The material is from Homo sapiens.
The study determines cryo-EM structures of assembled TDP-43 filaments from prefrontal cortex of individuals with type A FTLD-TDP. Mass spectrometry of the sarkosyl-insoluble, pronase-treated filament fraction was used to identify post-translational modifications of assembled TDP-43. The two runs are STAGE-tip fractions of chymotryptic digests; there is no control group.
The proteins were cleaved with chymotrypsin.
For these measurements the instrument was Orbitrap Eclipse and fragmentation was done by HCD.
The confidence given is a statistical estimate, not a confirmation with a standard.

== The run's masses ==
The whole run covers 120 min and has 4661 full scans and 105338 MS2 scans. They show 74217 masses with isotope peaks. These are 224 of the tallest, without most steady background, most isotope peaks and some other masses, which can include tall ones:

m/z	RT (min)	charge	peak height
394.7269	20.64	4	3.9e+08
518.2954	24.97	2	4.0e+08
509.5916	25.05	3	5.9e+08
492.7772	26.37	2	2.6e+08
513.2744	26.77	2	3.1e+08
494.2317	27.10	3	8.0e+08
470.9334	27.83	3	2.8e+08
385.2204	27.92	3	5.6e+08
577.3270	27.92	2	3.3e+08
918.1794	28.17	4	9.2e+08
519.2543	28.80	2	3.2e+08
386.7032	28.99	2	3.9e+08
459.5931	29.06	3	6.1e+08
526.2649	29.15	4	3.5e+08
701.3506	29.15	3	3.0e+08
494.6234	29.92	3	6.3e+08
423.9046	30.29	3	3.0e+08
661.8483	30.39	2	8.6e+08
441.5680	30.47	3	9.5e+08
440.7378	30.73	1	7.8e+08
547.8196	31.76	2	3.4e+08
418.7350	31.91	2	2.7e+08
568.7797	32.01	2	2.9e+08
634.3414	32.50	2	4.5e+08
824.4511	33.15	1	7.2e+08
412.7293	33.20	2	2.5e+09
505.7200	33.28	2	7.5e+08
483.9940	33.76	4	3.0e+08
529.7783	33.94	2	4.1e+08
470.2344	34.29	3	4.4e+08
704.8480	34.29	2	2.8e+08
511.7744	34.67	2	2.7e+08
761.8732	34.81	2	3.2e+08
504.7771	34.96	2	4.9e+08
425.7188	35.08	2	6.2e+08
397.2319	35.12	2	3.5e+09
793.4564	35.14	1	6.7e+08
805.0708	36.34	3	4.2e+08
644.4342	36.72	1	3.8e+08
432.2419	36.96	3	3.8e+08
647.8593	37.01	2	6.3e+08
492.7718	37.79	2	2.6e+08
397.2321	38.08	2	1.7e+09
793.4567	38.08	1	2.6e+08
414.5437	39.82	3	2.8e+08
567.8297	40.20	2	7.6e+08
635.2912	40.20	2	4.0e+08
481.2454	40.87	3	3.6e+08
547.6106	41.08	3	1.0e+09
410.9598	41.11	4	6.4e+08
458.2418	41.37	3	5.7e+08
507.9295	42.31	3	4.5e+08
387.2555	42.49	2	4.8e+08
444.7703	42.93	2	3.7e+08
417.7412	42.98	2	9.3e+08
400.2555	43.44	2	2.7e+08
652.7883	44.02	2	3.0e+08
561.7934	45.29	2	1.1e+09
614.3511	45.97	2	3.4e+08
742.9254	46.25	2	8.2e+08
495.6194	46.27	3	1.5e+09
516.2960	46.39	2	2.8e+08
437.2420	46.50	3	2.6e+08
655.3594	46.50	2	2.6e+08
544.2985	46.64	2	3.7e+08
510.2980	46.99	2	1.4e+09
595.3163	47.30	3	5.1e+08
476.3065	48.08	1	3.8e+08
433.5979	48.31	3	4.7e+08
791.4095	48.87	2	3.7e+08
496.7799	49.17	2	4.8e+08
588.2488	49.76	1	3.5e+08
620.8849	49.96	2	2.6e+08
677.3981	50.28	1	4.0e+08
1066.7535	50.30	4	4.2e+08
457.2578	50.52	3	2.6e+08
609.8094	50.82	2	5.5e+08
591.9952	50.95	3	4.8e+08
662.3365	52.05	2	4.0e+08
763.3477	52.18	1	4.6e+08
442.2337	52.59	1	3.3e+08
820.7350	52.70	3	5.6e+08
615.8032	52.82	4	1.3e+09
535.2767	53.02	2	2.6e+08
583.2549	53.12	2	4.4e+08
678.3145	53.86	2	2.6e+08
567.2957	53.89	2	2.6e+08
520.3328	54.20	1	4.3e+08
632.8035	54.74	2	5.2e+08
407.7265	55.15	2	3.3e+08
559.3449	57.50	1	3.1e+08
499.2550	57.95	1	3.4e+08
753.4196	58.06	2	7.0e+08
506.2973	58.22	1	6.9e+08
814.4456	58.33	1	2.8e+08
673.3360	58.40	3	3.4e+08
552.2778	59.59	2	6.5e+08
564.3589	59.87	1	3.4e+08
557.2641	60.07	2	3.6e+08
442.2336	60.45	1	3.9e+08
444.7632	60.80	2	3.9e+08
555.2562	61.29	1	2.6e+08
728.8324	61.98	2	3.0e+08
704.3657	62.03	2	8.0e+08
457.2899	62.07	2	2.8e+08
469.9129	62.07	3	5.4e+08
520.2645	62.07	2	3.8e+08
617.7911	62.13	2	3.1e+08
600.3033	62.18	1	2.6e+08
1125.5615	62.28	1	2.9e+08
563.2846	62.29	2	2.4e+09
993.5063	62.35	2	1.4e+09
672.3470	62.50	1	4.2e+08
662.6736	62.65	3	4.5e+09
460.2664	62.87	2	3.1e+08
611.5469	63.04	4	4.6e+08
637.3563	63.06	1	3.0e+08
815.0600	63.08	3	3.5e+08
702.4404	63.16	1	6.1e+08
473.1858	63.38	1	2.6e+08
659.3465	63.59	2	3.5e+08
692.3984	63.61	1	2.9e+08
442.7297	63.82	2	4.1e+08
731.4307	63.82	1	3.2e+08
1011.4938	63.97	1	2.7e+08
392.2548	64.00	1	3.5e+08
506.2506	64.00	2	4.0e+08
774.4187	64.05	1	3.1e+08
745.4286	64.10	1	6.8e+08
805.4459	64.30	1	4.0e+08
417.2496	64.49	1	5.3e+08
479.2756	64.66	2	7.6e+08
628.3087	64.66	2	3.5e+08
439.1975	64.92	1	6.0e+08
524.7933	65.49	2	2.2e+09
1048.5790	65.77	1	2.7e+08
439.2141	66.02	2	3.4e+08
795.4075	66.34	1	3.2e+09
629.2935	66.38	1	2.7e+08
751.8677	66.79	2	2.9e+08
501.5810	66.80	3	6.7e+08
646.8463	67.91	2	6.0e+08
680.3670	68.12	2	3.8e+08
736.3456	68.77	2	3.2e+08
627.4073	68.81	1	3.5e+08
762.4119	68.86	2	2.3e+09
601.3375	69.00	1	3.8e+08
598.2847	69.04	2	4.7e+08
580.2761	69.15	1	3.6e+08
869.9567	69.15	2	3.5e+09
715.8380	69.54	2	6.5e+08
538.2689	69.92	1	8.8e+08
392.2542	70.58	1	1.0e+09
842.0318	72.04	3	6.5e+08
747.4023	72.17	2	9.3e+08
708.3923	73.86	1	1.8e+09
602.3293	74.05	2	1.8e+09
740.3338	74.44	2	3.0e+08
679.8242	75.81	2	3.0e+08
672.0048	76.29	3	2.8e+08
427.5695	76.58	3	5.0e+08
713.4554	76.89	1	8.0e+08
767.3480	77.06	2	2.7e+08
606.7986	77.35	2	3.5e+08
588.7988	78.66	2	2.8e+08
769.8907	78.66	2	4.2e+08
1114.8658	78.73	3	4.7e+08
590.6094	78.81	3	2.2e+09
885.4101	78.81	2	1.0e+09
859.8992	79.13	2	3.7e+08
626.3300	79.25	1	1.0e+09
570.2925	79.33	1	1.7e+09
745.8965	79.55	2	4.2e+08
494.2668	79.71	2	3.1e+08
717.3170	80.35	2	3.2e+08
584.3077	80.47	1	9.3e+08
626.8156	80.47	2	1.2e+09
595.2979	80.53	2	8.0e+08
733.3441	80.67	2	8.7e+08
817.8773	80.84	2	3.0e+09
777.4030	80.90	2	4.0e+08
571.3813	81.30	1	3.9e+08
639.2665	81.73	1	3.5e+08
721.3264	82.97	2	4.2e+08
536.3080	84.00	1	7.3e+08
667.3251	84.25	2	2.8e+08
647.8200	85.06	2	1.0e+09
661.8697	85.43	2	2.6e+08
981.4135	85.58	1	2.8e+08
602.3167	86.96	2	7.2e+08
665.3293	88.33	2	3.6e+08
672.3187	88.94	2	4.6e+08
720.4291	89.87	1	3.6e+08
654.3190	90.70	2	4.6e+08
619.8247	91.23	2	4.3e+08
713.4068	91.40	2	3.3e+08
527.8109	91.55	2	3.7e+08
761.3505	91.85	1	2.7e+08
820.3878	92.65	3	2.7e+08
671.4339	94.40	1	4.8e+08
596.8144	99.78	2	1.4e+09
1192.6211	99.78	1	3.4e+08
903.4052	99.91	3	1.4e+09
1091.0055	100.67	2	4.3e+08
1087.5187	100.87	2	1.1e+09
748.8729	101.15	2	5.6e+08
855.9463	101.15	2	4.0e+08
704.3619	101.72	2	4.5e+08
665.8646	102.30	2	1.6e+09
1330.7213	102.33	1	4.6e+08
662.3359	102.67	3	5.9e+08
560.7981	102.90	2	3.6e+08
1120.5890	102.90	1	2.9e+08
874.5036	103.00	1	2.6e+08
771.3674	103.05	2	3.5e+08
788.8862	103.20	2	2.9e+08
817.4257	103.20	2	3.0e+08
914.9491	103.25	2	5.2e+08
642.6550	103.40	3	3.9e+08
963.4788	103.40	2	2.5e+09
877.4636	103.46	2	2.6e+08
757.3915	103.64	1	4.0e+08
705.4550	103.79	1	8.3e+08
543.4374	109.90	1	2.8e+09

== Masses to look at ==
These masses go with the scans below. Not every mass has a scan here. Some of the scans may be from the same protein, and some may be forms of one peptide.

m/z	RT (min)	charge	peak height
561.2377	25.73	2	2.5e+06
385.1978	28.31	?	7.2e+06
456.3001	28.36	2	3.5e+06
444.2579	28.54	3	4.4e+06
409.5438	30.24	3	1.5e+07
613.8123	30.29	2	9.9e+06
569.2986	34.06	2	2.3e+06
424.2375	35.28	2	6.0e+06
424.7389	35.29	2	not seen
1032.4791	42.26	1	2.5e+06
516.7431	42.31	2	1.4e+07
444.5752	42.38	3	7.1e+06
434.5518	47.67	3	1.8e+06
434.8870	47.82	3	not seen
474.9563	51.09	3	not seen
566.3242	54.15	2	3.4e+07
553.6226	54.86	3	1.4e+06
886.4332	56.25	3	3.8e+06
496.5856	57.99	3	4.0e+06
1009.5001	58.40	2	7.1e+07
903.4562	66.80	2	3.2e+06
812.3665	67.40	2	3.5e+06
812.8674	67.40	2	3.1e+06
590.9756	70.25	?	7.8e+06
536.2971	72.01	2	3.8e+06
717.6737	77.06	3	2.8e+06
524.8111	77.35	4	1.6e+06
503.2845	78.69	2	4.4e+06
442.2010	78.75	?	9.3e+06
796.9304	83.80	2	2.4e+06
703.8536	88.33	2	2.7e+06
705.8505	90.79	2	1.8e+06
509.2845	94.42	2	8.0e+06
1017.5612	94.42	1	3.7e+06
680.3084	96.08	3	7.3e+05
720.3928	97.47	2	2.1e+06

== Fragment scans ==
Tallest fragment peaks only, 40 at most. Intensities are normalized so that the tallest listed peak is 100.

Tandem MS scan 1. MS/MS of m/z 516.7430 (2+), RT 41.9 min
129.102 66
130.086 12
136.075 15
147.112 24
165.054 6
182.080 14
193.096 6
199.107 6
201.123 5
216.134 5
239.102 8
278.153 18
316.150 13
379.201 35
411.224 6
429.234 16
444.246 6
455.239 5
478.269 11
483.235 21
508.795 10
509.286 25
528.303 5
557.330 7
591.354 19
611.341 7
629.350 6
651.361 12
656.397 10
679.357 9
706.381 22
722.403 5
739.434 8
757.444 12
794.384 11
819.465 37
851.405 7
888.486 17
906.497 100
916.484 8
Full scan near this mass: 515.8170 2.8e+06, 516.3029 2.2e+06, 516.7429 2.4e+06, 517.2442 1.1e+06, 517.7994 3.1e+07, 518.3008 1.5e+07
Candidates:
#1 RYYPVDGY (good, 90%)
Source protein: Isoform 3 of Ankyrin repeat and sterile alpha motif domain-containing protein 1B (ANKS1B, Q7Z6G8-3) (or a close relative)
Marked peaks: {"182.08": "y1", "239.10": "y2", "483.24": "b3", "679.36": "b5", "794.38": "b6", "851.41": "b7", "455.24": "a3", "651.36": "a5", "136.08": "immonium Y"}

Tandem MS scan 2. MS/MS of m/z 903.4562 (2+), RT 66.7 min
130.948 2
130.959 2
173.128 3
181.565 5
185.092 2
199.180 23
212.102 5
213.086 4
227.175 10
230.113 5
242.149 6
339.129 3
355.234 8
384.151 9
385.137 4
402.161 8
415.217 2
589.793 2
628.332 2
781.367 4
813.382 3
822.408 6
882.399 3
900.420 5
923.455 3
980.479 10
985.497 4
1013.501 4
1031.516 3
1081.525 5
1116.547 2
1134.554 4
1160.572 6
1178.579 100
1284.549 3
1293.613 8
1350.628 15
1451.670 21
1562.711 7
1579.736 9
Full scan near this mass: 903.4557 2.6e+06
Candidates:
#1 IIQTGDPTGTGRGGESIF (firm, 99%)
Source protein: Peptidyl-prolyl cis-trans isomerase-like 4 (PPIL4, Q8WUA2)
Marked peaks: {"822.41": "y8", "923.46": "y9", "980.48": "y10", "1081.53": "y11", "1178.58": "y12", "589.79": "y12²⁺", "1293.61": "y13", "1350.63": "y14", "1451.67": "y15", "1579.74": "y16", "227.18": "b2", "355.23": "b3", "628.33": "b6", "1160.57": "y12-H2O", "1562.71": "y16-NH3", "781.37": "y16-H2O²⁺", "199.18": "a2", "185.09": "DP-CO internal", "212.10": "QT-H2O internal", "213.09": "DP internal", "230.11": "QT internal", "242.15": "IQ internal", "402.16": "QTGD internal"}

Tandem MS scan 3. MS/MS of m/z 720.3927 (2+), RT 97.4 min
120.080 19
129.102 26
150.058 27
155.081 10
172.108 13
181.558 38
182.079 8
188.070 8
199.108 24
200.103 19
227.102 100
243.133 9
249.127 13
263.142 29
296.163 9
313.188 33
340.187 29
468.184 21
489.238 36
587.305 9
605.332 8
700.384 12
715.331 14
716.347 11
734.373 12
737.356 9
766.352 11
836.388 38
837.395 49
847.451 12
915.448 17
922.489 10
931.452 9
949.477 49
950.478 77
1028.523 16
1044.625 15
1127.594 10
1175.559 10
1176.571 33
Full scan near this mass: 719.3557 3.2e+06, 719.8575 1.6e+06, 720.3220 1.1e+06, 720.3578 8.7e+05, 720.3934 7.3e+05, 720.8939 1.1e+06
Candidates:
#1 QAIVISLKEEFY (firm, 99%)
Source protein: Structural maintenance of chromosomes protein 1A (SMC1A, Q14683)
Marked peaks: {"182.08": "y1", "715.33": "y5", "915.45": "y7", "1028.52": "y8", "1127.59": "y9", "200.10": "b2", "313.19": "b3", "296.16": "b3-NH3", "172.11": "a2", "120.08": "immonium F"}

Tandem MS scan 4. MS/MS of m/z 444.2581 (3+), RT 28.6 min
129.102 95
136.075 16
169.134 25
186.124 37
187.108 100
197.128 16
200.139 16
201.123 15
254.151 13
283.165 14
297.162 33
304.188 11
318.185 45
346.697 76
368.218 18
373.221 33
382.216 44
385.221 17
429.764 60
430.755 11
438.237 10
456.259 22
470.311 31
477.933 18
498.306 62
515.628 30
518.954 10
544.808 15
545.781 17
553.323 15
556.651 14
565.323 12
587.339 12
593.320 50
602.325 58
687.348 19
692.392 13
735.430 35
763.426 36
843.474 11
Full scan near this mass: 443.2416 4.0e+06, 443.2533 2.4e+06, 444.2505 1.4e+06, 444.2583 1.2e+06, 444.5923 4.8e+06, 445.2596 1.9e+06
Candidates:
#1 RDLIHGAPVGKPA (firm, 99%)
Source protein: Structural maintenance of chromosomes protein 1A (SMC1A, Q14683)
Marked peaks: {"187.11": "y2", "385.22": "b3", "498.31": "b4", "318.19": "b5²⁺", "692.39": "b6", "346.70": "b6²⁺", "763.43": "b7", "382.22": "b7²⁺", "470.31": "a4", "735.43": "a7", "254.15": "PVG internal"}

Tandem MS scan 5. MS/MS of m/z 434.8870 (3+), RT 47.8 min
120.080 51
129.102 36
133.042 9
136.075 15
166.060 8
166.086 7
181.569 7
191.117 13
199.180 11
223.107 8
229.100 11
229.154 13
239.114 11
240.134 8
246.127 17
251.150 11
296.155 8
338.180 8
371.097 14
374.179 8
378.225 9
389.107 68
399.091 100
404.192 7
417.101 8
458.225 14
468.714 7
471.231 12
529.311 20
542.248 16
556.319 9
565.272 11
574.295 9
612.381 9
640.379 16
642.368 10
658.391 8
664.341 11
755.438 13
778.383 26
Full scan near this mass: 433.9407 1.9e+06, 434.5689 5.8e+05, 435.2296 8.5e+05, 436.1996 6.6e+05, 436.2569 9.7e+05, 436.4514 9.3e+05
Candidates:
#1 C[Carbamidomethyl]LIHNVQRDF isolated at M+1 (firm, 98%)
Source protein: Peptidyl-prolyl cis-trans isomerase-like 4 (PPIL4, Q8WUA2)
Marked peaks: {"166.09": "y1", "565.27": "y4", "664.34": "y5", "778.38": "y6", "458.23": "y7²⁺", "133.04": "a1", "246.13": "a2", "120.08": "immonium F"}

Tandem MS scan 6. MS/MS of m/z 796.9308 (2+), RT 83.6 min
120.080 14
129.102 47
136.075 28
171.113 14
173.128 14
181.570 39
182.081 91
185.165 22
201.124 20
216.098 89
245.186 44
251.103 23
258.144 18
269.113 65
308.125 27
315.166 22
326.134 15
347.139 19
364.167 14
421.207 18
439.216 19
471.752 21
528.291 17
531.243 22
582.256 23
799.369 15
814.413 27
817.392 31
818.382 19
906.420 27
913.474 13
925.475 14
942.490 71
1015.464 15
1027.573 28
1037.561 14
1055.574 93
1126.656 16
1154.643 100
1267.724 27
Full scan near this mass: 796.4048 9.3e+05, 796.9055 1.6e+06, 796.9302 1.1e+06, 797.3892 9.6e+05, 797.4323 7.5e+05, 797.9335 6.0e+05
Candidates:
#1 KISIENEQLVIGSY (good, 90%)
Source protein: Twinfilin-1 (TWF1, Q12792)
Marked peaks: {"182.08": "y1", "269.11": "y2", "326.13": "y3", "439.22": "y4", "942.49": "b8", "471.75": "b8²⁺", "1055.57": "b9", "528.29": "b9²⁺", "1154.64": "b10", "1267.72": "b11", "251.10": "y2-H2O", "308.13": "y3-H2O", "421.21": "y4-H2O", "1037.56": "b9-H2O", "1027.57": "a9", "171.11": "IG internal", "173.13": "IS-CO internal", "201.12": "IS internal", "258.14": "IGS internal", "136.08": "immonium Y"}

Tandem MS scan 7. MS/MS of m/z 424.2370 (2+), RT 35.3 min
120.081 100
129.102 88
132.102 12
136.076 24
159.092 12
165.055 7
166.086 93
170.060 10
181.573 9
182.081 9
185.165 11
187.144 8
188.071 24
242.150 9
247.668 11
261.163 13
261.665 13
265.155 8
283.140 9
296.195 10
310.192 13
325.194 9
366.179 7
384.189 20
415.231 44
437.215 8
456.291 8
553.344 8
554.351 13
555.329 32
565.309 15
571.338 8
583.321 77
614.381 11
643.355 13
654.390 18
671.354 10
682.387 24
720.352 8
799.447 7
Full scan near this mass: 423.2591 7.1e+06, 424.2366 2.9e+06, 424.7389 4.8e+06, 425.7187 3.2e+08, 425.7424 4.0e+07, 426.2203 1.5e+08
Candidates:
#1 KATGGPAVF (good, 90%)
Source protein: Serine/threonine-protein kinase BRSK2 (BRSK2, Q8IWQ3)
Marked peaks: {"166.09": "y1", "265.16": "y2", "415.23": "b5", "583.32": "b7", "682.39": "b8", "565.31": "b7-H2O", "555.33": "a7", "654.39": "a8", "283.14": "GGPA internal", "120.08": "immonium F"}

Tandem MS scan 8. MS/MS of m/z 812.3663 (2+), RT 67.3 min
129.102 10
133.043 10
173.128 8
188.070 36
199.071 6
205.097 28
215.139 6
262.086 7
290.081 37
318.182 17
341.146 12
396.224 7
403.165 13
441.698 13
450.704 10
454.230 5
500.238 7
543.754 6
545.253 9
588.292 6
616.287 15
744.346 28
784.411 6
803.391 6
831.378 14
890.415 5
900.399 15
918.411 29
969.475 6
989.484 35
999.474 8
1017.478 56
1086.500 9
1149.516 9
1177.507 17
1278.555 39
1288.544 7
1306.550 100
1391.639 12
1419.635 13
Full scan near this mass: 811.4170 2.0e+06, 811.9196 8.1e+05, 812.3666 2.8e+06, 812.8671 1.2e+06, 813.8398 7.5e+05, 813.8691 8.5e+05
Candidates:
#1 ERQMAQSSVC[Carbamidomethyl]EIW (firm, 99%)
Source protein: Isoform 3 of Ankyrin repeat and sterile alpha motif domain-containing protein 1B (ANKS1B, Q7Z6G8-3)
Marked peaks: {"205.10": "y1", "318.18": "y2", "545.25": "b4", "616.29": "b5", "744.35": "b6", "831.38": "b7", "918.41": "b8", "1017.48": "b9", "1177.51": "b10", "1306.55": "b11", "1419.64": "b12", "900.40": "b8-H2O", "450.70": "b8-H2O²⁺", "999.47": "b9-H2O", "500.24": "b9-H2O²⁺", "1288.54": "b11-H2O", "588.29": "a5", "890.42": "a8", "989.48": "a9", "1149.52": "a10", "1278.56": "a11", "1391.64": "a12", "262.09": "C[Carbamidomethyl]E-CO internal", "290.08": "C[Carbamidomethyl]E internal", "403.17": "C[Carbamidomethyl]EI internal", "133.04": "immonium C(cam)"}

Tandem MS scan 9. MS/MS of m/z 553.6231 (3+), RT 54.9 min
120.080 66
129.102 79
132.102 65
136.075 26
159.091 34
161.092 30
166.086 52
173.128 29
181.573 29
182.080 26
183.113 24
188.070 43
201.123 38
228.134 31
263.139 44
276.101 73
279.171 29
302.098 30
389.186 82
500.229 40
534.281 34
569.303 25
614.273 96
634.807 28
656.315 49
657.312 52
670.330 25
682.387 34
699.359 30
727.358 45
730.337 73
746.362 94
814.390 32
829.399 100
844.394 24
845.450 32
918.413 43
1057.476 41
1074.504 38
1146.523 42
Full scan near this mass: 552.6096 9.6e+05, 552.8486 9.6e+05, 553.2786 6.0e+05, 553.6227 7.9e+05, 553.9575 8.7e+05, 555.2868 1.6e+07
Candidates:
#1 RPMDNLSGGEKTVAAL (good, 90%)
Source protein: Structural maintenance of chromosomes protein 1A (SMC1A, Q14683)
Marked peaks: {"132.10": "y1", "500.23": "b4", "614.27": "b5", "727.36": "b6", "814.39": "b7", "1057.48": "b10", "634.81": "b12-H2O²⁺", "699.36": "a6"}

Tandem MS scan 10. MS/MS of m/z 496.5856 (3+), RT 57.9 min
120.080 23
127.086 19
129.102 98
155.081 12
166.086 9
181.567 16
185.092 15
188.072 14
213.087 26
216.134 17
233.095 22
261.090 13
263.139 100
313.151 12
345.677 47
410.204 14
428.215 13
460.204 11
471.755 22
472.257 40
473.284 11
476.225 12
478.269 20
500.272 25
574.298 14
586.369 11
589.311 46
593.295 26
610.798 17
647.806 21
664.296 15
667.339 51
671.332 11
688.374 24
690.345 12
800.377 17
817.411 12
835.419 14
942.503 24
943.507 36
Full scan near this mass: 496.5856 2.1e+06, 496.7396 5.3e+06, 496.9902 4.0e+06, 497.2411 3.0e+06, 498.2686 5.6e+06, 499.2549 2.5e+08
Candidates:
#1 GPIRSC[Carbamidomethyl]EVIRDW (firm, 99%)
Source protein: Peptidyl-prolyl cis-trans isomerase-like 4 (PPIL4, Q8WUA2)
Marked peaks: {"476.23": "y3", "589.31": "y4", "688.37": "y5", "610.80": "y9²⁺", "667.34": "y10²⁺", "155.08": "b2", "671.33": "b6", "800.38": "b7", "127.09": "a2"}

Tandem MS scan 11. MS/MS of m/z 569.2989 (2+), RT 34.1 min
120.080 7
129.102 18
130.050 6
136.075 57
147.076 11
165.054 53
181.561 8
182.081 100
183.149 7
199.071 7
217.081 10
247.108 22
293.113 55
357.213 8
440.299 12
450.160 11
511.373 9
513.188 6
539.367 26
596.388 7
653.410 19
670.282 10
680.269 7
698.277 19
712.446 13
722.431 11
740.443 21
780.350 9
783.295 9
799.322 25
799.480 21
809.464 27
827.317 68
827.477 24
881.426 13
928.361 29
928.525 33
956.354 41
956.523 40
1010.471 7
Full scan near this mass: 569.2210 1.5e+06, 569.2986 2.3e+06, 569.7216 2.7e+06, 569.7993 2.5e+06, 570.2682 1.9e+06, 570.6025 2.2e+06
Candidates:
#1 ARVIVGGSSEY (firm, 99%)
Source protein: Structural maintenance of chromosomes protein 1A (SMC1A, Q14683)
Marked peaks: {"182.08": "y1", "440.30": "b4", "539.37": "b5", "596.39": "b6", "653.41": "b7", "740.44": "b8", "827.48": "b9", "956.52": "b10", "293.11": "y2-H2O", "722.43": "b8-H2O", "809.46": "b9-H2O", "511.37": "a5", "712.45": "a8", "799.48": "a9", "928.53": "a10", "199.07": "SE-H2O internal", "217.08": "SE internal", "136.08": "immonium Y"}

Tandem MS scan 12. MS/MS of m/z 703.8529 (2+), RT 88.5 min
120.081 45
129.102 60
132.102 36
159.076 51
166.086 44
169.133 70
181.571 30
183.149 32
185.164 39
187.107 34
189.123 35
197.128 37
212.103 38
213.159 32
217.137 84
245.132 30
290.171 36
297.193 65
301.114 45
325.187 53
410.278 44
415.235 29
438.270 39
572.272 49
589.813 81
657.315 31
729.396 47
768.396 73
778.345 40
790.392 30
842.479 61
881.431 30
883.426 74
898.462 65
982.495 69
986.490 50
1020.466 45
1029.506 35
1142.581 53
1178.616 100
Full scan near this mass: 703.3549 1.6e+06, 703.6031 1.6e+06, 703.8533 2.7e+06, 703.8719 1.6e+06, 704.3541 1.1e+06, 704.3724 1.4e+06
Candidates:
#1 GEKEQPVFAMTGL (firm, 98%)
Source protein: Acylglycerol kinase, mitochondrial (AGK, Q53H12)
Marked peaks: {"132.10": "y1", "189.12": "y2", "290.17": "y3", "572.27": "b5", "986.49": "b9", "159.08": "a2", "120.08": "immonium F"}

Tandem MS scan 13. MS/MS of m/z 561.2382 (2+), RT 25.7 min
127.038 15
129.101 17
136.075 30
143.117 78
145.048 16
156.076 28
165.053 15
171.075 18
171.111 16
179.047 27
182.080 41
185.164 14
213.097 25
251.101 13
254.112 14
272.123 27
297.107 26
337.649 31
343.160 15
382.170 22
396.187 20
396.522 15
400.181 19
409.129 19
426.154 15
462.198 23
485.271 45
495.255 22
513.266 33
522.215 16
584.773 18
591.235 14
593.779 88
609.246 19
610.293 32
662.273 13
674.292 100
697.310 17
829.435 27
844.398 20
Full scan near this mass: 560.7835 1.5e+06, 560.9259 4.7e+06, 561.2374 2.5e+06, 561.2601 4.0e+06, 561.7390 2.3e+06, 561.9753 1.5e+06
Candidates:
#1 QC[Carbamidomethyl]HLSAQDY (firm, 99%)
Source protein: Isoform 3 of Ankyrin repeat and sterile alpha motif domain-containing protein 1B (ANKS1B, Q7Z6G8-3) (or a close relative)
Marked peaks: {"182.08": "y1", "297.11": "y2", "426.15": "b3", "697.31": "b6", "409.13": "b3-NH3", "522.22": "b4-NH3", "609.25": "b5-NH3", "136.08": "immonium Y"}

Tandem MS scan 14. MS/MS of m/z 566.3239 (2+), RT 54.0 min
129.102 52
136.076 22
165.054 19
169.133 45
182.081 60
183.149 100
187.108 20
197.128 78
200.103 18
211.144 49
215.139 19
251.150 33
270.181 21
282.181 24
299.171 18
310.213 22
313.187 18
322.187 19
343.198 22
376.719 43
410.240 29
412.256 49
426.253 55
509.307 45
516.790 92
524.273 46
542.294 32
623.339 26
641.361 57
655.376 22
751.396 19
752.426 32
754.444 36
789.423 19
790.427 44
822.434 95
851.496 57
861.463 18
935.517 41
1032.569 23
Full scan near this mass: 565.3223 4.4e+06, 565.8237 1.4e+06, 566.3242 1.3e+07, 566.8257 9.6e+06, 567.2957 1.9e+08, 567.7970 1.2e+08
Candidates:
#1 VPIAQVKDVY (firm, 99%)
Source protein: Transmembrane glycoprotein NMB (GPNMB, Q14956)
Marked peaks: {"182.08": "y1", "524.27": "y4", "623.34": "y5", "751.40": "y6", "822.43": "y7", "935.52": "y8", "1032.57": "y9", "516.79": "y9²⁺", "197.13": "b2", "310.21": "b3", "509.31": "b5", "851.50": "b8", "426.25": "b8²⁺", "169.13": "a2", "183.15": "PI-CO internal", "200.10": "AQ internal", "211.14": "PI internal", "282.18": "PIA internal", "299.17": "AQV internal", "313.19": "IAQ internal", "343.20": "VKD internal", "410.24": "PIAQ internal", "412.26": "IAQV internal", "136.08": "immonium Y"}

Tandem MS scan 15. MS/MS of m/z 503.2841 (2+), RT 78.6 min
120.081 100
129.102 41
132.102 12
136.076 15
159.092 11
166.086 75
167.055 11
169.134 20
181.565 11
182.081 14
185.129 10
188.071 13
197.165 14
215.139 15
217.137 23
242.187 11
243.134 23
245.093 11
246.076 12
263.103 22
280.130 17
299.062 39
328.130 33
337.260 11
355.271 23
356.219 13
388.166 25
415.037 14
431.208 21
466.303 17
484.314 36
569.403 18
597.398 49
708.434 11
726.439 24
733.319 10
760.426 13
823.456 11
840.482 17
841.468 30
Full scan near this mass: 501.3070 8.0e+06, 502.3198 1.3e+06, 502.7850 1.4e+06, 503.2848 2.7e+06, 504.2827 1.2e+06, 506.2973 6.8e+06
Candidates:
#1 KLIEIENF (good, 95%)
Source protein: Structural maintenance of chromosomes protein 1A (SMC1A, Q14683)
Marked peaks: {"166.09": "y1", "280.13": "y2", "242.19": "b2", "355.27": "b3", "484.31": "b4", "597.40": "b5", "726.44": "b6", "840.48": "b7", "263.10": "y2-NH3", "337.26": "b3-H2O", "466.30": "b4-H2O", "708.43": "b6-H2O", "823.46": "b7-NH3", "569.40": "a5", "215.14": "IE-CO internal", "243.13": "IE internal", "356.22": "LIE internal", "120.08": "immonium F"}

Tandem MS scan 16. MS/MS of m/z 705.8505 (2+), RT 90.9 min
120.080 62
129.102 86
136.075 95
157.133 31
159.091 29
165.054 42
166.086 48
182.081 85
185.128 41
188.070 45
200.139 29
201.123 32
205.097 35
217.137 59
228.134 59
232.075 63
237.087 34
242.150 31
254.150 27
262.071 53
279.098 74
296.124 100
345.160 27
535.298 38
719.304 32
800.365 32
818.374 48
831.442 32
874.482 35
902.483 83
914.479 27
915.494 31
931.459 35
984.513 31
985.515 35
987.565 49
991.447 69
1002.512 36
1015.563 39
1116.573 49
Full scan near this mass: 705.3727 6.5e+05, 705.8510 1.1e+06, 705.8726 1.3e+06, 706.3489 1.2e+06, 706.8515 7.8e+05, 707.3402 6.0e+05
Candidates:
#1 AC[Carbamidomethyl]LTTGDVIAINY (firm, 99%)
Source protein: Ubiquitin recognition factor in ER-associated degradation protein 1 (UFD1, Q92890)
Marked peaks: {"182.08": "y1", "296.12": "y2", "232.08": "b2", "345.16": "b3", "719.30": "b7", "818.37": "b8", "931.46": "b9", "279.10": "y2-NH3", "800.37": "b8-H2O", "136.08": "immonium Y"}

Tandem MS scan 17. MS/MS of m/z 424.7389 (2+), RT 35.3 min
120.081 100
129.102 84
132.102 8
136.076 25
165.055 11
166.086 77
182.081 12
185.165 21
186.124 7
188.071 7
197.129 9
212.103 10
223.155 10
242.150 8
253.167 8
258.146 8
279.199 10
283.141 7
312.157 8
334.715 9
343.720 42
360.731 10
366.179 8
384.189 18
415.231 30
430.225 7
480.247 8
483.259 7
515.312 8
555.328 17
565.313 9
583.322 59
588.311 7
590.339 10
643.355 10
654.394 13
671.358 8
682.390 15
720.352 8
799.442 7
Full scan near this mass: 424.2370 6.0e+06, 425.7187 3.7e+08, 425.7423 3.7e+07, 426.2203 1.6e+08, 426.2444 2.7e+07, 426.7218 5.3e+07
Candidates:
#1 KATGGPAVF isolated at M+1 (fair, 80%)
#2 something else (speculative, 20%)
Source protein: Serine/threonine-protein kinase BRSK2 (BRSK2, Q8IWQ3), if the peptide is right
Marked peaks: {"166.09": "y1", "415.23": "b5", "583.32": "b7", "682.39": "b8", "565.31": "b7-H2O", "555.33": "a7", "654.39": "a8", "212.10": "GGP internal", "283.14": "GGPA internal", "120.08": "immonium F"}

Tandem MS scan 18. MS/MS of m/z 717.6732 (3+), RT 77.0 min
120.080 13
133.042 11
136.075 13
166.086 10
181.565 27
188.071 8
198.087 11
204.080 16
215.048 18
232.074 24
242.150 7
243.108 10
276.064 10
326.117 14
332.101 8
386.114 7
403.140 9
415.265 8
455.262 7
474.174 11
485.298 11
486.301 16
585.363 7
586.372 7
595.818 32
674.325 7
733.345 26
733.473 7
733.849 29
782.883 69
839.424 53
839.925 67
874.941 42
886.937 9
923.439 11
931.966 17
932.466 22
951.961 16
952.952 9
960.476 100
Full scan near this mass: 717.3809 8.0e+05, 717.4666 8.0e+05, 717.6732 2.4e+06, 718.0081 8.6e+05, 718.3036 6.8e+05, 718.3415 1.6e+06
Candidates:
#1 AC[Carbamidomethyl]GNALVC[Carbamidomethyl]DNVEDARRIAF (good, 90%)
Source protein: Structural maintenance of chromosomes protein 1A (SMC1A, Q14683)
Marked peaks: {"166.09": "y1", "595.82": "y10²⁺", "733.35": "y12²⁺", "782.88": "y13²⁺", "839.42": "y14²⁺", "874.94": "y15²⁺", "931.97": "y16²⁺", "960.48": "y17²⁺", "232.07": "b2", "403.14": "b4", "474.17": "b5", "923.44": "y16-NH3²⁺", "951.96": "y17-NH3²⁺", "386.11": "b4-NH3", "204.08": "a2", "243.11": "GNA internal", "276.06": "C[Carbamidomethyl]D internal", "332.10": "C[Carbamidomethyl]GN internal", "120.08": "immonium F", "133.04": "immonium C(cam)", "733.85": "y12²⁺ iso1", "839.93": "y14²⁺ iso1", "932.47": "y16²⁺ iso1"}

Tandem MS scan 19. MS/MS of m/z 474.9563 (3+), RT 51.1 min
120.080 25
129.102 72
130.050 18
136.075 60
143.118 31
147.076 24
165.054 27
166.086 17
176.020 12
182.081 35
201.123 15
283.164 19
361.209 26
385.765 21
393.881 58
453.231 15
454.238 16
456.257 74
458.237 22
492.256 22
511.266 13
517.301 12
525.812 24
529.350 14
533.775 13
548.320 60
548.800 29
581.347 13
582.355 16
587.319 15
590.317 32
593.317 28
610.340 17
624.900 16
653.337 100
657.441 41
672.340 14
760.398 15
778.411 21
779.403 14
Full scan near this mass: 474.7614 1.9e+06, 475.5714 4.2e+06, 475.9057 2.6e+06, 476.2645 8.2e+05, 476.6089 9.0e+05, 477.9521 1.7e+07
Candidates:
#1 GPRINDIKRIIQ (firm, 99%)
Source protein: Structural maintenance of chromosomes protein 1A (SMC1A, Q14683)
Marked peaks: {"147.08": "y1", "529.35": "y4", "657.44": "y5", "385.77": "y6²⁺", "653.34": "b6", "525.81": "b9²⁺", "582.36": "b10²⁺", "130.05": "y1-NH3", "517.30": "b9-NH3²⁺"}

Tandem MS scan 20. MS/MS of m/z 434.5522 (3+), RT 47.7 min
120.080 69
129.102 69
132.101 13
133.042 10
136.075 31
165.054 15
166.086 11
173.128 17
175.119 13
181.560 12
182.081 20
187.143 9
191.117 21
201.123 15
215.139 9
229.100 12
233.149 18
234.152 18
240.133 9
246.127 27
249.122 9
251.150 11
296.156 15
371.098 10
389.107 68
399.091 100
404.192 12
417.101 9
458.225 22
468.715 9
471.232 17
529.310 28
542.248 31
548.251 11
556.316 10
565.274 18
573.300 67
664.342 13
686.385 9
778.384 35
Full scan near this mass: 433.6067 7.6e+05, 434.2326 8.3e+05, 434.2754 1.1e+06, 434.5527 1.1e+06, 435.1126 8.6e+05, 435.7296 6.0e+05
Candidates:
#1 C[Carbamidomethyl]LIHNVQRDF (firm, 99%)
Source protein: Peptidyl-prolyl cis-trans isomerase-like 4 (PPIL4, Q8WUA2)
Marked peaks: {"166.09": "y1", "565.27": "y4", "664.34": "y5", "778.38": "y6", "458.23": "y7²⁺", "548.25": "y4-NH3", "133.04": "a1", "246.13": "a2", "120.08": "immonium F"}

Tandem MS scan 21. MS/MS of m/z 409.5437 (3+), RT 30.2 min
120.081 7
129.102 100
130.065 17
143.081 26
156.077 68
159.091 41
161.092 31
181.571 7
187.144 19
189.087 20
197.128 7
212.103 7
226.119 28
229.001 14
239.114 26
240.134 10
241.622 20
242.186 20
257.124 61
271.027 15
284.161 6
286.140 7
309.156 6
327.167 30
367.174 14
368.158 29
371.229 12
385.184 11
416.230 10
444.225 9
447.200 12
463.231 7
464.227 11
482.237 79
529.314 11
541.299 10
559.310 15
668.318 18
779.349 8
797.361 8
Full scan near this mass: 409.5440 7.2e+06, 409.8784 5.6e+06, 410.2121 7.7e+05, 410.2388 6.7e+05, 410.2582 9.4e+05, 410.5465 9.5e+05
Candidates:
#1 STLKEWPQTH (firm, 99%)
Source protein: Acylglycerol kinase, mitochondrial (AGK, Q53H12)
Marked peaks: {"156.08": "y1", "257.12": "y2", "385.18": "y3", "482.24": "y4", "241.62": "y4²⁺", "668.32": "y5", "797.36": "y6", "463.23": "y7²⁺", "309.16": "y7³⁺", "189.09": "b2", "559.31": "b5", "239.11": "y2-H2O", "367.17": "y3-H2O", "368.16": "y3-NH3", "464.23": "y4-H2O", "779.35": "y6-H2O", "284.16": "b3-H2O", "541.30": "b5-H2O", "161.09": "a2", "226.12": "PQ internal", "242.19": "LK internal", "327.17": "PQT internal", "371.23": "LKE internal", "444.23": "KEW internal", "159.09": "immonium W"}

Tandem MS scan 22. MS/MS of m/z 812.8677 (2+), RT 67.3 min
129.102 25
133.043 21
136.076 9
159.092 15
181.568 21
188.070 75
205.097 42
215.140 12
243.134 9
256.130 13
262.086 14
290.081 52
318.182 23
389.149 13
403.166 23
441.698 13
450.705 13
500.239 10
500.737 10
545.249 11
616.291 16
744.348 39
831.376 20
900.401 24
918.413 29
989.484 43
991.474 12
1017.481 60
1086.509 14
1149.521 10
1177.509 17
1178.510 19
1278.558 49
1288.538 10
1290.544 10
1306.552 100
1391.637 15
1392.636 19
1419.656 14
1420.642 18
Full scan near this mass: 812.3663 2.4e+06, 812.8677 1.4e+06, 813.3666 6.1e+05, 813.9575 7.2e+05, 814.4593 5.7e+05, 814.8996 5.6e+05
Candidates:
#1 ERQMAQSSVC[Carbamidomethyl]EIW isolated at M+1 (firm, 99%)
Source protein: Isoform 3 of Ankyrin repeat and sterile alpha motif domain-containing protein 1B (ANKS1B, Q7Z6G8-3)
Marked peaks: {"205.10": "y1", "318.18": "y2", "545.25": "b4", "616.29": "b5", "744.35": "b6", "831.38": "b7", "918.41": "b8", "1017.48": "b9", "1177.51": "b10", "1306.55": "b11", "1419.66": "b12", "900.40": "b8-H2O", "450.71": "b8-H2O²⁺", "500.24": "b9-H2O²⁺", "500.74": "b9-NH3²⁺", "1288.54": "b11-H2O", "989.48": "a9", "1149.52": "a10", "1278.56": "a11", "1391.64": "a12", "215.14": "EI-CO internal", "243.13": "EI internal", "262.09": "C[Carbamidomethyl]E-CO internal", "290.08": "C[Carbamidomethyl]E internal", "389.15": "VC[Carbamidomethyl]E internal", "403.17": "C[Carbamidomethyl]EI internal", "133.04": "immonium C(cam)", "159.09": "immonium W", "1178.51": "b10 iso1", "1392.64": "a12 iso1"}

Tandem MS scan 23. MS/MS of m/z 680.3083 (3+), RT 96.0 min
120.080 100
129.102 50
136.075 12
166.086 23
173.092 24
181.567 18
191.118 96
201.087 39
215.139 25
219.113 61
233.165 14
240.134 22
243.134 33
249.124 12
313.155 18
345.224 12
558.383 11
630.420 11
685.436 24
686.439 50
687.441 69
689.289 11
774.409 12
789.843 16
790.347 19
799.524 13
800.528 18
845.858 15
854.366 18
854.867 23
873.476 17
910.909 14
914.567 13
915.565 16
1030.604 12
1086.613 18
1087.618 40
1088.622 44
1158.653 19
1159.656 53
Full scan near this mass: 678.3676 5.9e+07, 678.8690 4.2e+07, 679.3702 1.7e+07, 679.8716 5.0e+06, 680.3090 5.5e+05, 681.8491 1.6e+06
Candidates:
#1 AFIEFEKEEDC[Carbamidomethyl]EKAFF (good, 90%)
Source protein: Peptidyl-prolyl cis-trans isomerase-like 4 (PPIL4, Q8WUA2)
Marked peaks: {"166.09": "y1", "313.16": "y2", "789.84": "y12²⁺", "854.37": "y13²⁺", "910.91": "y14²⁺", "219.11": "b2", "845.86": "y13-NH3²⁺", "191.12": "a2", "120.08": "immonium F", "790.35": "y12²⁺ iso1", "854.87": "y13²⁺ iso1"}

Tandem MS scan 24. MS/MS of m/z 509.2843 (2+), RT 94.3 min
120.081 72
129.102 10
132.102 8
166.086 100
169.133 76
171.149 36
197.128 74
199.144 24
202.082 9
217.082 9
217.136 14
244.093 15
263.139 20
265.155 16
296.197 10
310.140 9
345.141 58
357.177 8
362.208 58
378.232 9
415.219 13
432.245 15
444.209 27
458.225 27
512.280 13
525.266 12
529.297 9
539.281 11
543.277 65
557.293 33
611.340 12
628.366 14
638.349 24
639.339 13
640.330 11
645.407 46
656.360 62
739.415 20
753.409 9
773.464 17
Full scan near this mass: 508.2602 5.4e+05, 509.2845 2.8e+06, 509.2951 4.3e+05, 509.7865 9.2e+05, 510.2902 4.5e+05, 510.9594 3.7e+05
Candidates:
#1 VVTDQIPVF (firm, 99%)
Source protein: Transmembrane glycoprotein NMB (GPNMB, Q14956)
Marked peaks: {"166.09": "y1", "265.16": "y2", "362.21": "y3", "199.14": "b2", "415.22": "b4", "543.28": "b5", "656.36": "b6", "753.41": "b7", "525.27": "b5-H2O", "638.35": "b6-H2O", "639.34": "b6-NH3", "171.15": "a2", "628.37": "a6", "169.13": "PV-CO internal", "197.13": "PV internal", "217.08": "TD internal", "244.09": "DQ internal", "345.14": "TDQ internal", "357.18": "DQI internal", "444.21": "VTDQ internal", "458.23": "TDQI internal", "120.08": "immonium F"}

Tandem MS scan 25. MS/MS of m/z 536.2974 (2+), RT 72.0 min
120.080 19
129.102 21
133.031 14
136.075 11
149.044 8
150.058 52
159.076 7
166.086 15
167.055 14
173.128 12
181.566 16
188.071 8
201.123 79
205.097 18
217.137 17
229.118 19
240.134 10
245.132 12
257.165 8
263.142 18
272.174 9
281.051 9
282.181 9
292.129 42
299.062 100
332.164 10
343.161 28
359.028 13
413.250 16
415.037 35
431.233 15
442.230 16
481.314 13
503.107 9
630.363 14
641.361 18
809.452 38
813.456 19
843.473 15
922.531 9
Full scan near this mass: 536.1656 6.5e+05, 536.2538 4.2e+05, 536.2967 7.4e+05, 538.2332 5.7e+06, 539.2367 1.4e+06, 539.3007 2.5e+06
Candidates:
#1 DINVKAPALM (firm, 99%)
Source protein: Dehydrogenase/reductase SDR family member 4 (DHRS4, Q9BTZ2) (or a close relative)
Marked peaks: {"150.06": "y1", "263.14": "y2", "431.23": "y4", "630.36": "y6", "843.47": "y8", "229.12": "b2", "343.16": "b3", "442.23": "b4", "641.36": "b6", "809.45": "b8", "922.53": "b9", "245.13": "y2-H2O", "201.12": "a2", "240.13": "APA internal", "282.18": "PAL internal", "413.25": "NVKA internal"}

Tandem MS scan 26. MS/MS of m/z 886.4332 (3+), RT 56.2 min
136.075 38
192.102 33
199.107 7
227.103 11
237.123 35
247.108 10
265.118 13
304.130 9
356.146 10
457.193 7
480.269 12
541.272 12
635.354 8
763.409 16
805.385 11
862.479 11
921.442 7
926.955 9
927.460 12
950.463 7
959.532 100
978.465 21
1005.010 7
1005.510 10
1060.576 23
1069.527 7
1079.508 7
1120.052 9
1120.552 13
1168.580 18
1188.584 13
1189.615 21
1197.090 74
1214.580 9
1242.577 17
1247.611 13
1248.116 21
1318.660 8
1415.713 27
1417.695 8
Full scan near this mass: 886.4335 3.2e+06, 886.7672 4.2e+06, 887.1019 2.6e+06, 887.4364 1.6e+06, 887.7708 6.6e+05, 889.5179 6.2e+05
Candidates:
#1 YTGPTERPPNEPEETPVQRPSLY (firm, 99%)
Source protein: Acylglycerol kinase, mitochondrial (AGK, Q53H12)
Marked peaks: {"635.35": "y5", "763.41": "y6", "862.48": "y7", "959.53": "y8", "480.27": "y8²⁺", "1060.58": "y9", "1189.62": "y10", "1318.66": "y11", "1415.71": "y12", "926.96": "y16²⁺", "1005.01": "y17²⁺", "1069.53": "y18²⁺", "1120.05": "y19²⁺", "1168.58": "y20²⁺", "1197.09": "y21²⁺", "1247.61": "y22²⁺", "265.12": "b2", "805.39": "b7", "1242.58": "b11", "1188.58": "y21-NH3²⁺", "247.11": "b2-H2O", "304.13": "b3-H2O", "237.12": "a2", "1214.58": "a11", "199.11": "PT internal", "227.10": "EP internal", "356.15": "EPE internal", "457.19": "PEET internal", "136.08": "immonium Y", "927.46": "y16²⁺ iso1", "1005.51": "y17²⁺ iso1", "1120.55": "y19²⁺ iso1", "1248.12": "y22²⁺ iso1"}

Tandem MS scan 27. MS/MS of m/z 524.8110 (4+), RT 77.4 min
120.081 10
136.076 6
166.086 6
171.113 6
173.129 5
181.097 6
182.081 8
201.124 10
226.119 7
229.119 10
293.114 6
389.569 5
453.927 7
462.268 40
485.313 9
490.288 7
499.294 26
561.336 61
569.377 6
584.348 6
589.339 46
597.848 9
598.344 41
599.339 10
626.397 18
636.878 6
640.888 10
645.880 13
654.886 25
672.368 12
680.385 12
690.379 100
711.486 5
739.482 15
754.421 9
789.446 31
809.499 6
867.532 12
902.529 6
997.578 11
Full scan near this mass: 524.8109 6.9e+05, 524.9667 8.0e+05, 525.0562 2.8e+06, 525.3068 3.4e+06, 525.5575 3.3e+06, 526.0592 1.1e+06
Candidates: no confident match

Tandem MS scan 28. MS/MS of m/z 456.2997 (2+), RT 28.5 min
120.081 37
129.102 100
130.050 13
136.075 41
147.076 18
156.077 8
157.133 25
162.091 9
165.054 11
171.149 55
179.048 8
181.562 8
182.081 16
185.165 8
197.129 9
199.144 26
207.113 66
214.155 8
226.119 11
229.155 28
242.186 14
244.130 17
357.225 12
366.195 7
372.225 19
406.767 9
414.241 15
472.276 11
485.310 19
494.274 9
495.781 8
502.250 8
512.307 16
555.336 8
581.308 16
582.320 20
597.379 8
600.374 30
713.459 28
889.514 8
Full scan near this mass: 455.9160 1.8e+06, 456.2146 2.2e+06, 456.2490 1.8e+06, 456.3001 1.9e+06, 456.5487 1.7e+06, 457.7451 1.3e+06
Candidates:
#1 VVIKDKPL (good, 95%)
Source protein: Serine/threonine-protein kinase BRSK2 (BRSK2, Q8IWQ3)
Marked peaks: {"229.16": "y2", "472.28": "y4", "600.37": "y5", "713.46": "y6", "357.23": "y6²⁺", "406.77": "y7²⁺", "199.14": "b2", "171.15": "a2", "372.23": "KDK internal", "485.31": "IKDK internal"}

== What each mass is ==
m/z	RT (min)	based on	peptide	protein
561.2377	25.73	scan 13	QC[Carbamidomethyl]HLSAQDY	ANKS1B (or a close relative)
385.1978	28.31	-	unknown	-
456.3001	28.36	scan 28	VVIKDKPL	BRSK2
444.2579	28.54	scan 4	RDLIHGAPVGKPA	SMC1A
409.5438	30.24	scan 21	STLKEWPQTH	AGK
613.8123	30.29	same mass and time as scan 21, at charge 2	STLKEWPQTH	AGK
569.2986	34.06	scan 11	ARVIVGGSSEY	SMC1A
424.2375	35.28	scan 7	KATGGPAVF	BRSK2
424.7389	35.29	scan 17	KATGGPAVF isolated at M+1 (uncertain)	BRSK2, if the peptide is right
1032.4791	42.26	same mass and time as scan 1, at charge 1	RYYPVDGY	ANKS1B (or a close relative)
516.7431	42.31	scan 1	RYYPVDGY	ANKS1B (or a close relative)
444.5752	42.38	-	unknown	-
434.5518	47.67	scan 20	C[Carbamidomethyl]LIHNVQRDF	PPIL4
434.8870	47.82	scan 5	C[Carbamidomethyl]LIHNVQRDF isolated at M+1	PPIL4
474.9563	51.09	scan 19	GPRINDIKRIIQ	SMC1A
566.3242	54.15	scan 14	VPIAQVKDVY	GPNMB
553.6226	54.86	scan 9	RPMDNLSGGEKTVAAL	SMC1A
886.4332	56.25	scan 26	YTGPTERPPNEPEETPVQRPSLY	AGK
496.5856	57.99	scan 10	GPIRSC[Carbamidomethyl]EVIRDW	PPIL4
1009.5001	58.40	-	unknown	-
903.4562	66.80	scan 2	IIQTGDPTGTGRGGESIF	PPIL4
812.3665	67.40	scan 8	ERQMAQSSVC[Carbamidomethyl]EIW	ANKS1B
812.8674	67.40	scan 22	ERQMAQSSVC[Carbamidomethyl]EIW isolated at M+1	ANKS1B
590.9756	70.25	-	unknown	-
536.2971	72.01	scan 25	DINVKAPALM	DHRS4 (or a close relative)
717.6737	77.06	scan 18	AC[Carbamidomethyl]GNALVC[Carbamidomethyl]DNVEDARRIAF	SMC1A
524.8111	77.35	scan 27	unknown	-
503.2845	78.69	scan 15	KLIEIENF	SMC1A
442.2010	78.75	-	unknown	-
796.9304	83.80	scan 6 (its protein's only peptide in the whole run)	KISIENEQLVIGSY	TWF1 (rests on one peptide)
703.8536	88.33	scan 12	GEKEQPVFAMTGL	AGK
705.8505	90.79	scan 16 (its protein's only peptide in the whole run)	AC[Carbamidomethyl]LTTGDVIAINY	UFD1 (rests on one peptide)
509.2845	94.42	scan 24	VVTDQIPVF	GPNMB
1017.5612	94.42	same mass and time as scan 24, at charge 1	VVTDQIPVF	GPNMB
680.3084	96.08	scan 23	AFIEFEKEEDC[Carbamidomethyl]EKAFF	PPIL4
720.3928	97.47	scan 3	QAIVISLKEEFY	SMC1A

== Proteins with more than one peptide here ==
- Scans 1, 8, 13 and 22: 3 peptides of Isoform 3 of Ankyrin repeat and sterile alpha motif domain-containing protein 1B (ANKS1B, Q7Z6G8-3). These scans cover residues 4-20 and 243-255 of its 510 residues. 2 of the peptides could also come from a close relative.
- Scans 2, 5, 10, 20 and 23: 4 peptides of Peptidyl-prolyl cis-trans isomerase-like 4 (PPIL4, Q8WUA2). These scans cover residues 40-67, 264-275 and 284-299 of its 492 residues.
- Scans 3, 4, 9, 11, 15, 18 and 19: 7 peptides of Structural maintenance of chromosomes protein 1A (SMC1A, Q14683). These scans cover residues 5-12, 62-74, 95-105, 612-630, 745-756, 1123-1138 and 1183-1194 of its 1233 residues.
- Scans 7 and 28: 2 peptides of Serine/threonine-protein kinase BRSK2 (BRSK2, Q8IWQ3). These scans cover residues 536-543 and 575-583 of its 736 residues. Scan 17 may belong here too.
- Scans 12, 21 and 26: 3 peptides of Acylglycerol kinase, mitochondrial (AGK, Q53H12). These scans cover residues 197-209, 239-248 and 254-276 of its 422 residues.
- Scans 14 and 24: 2 peptides of Transmembrane glycoprotein NMB (GPNMB, Q14956). These scans cover residues 221-239 of its 572 residues.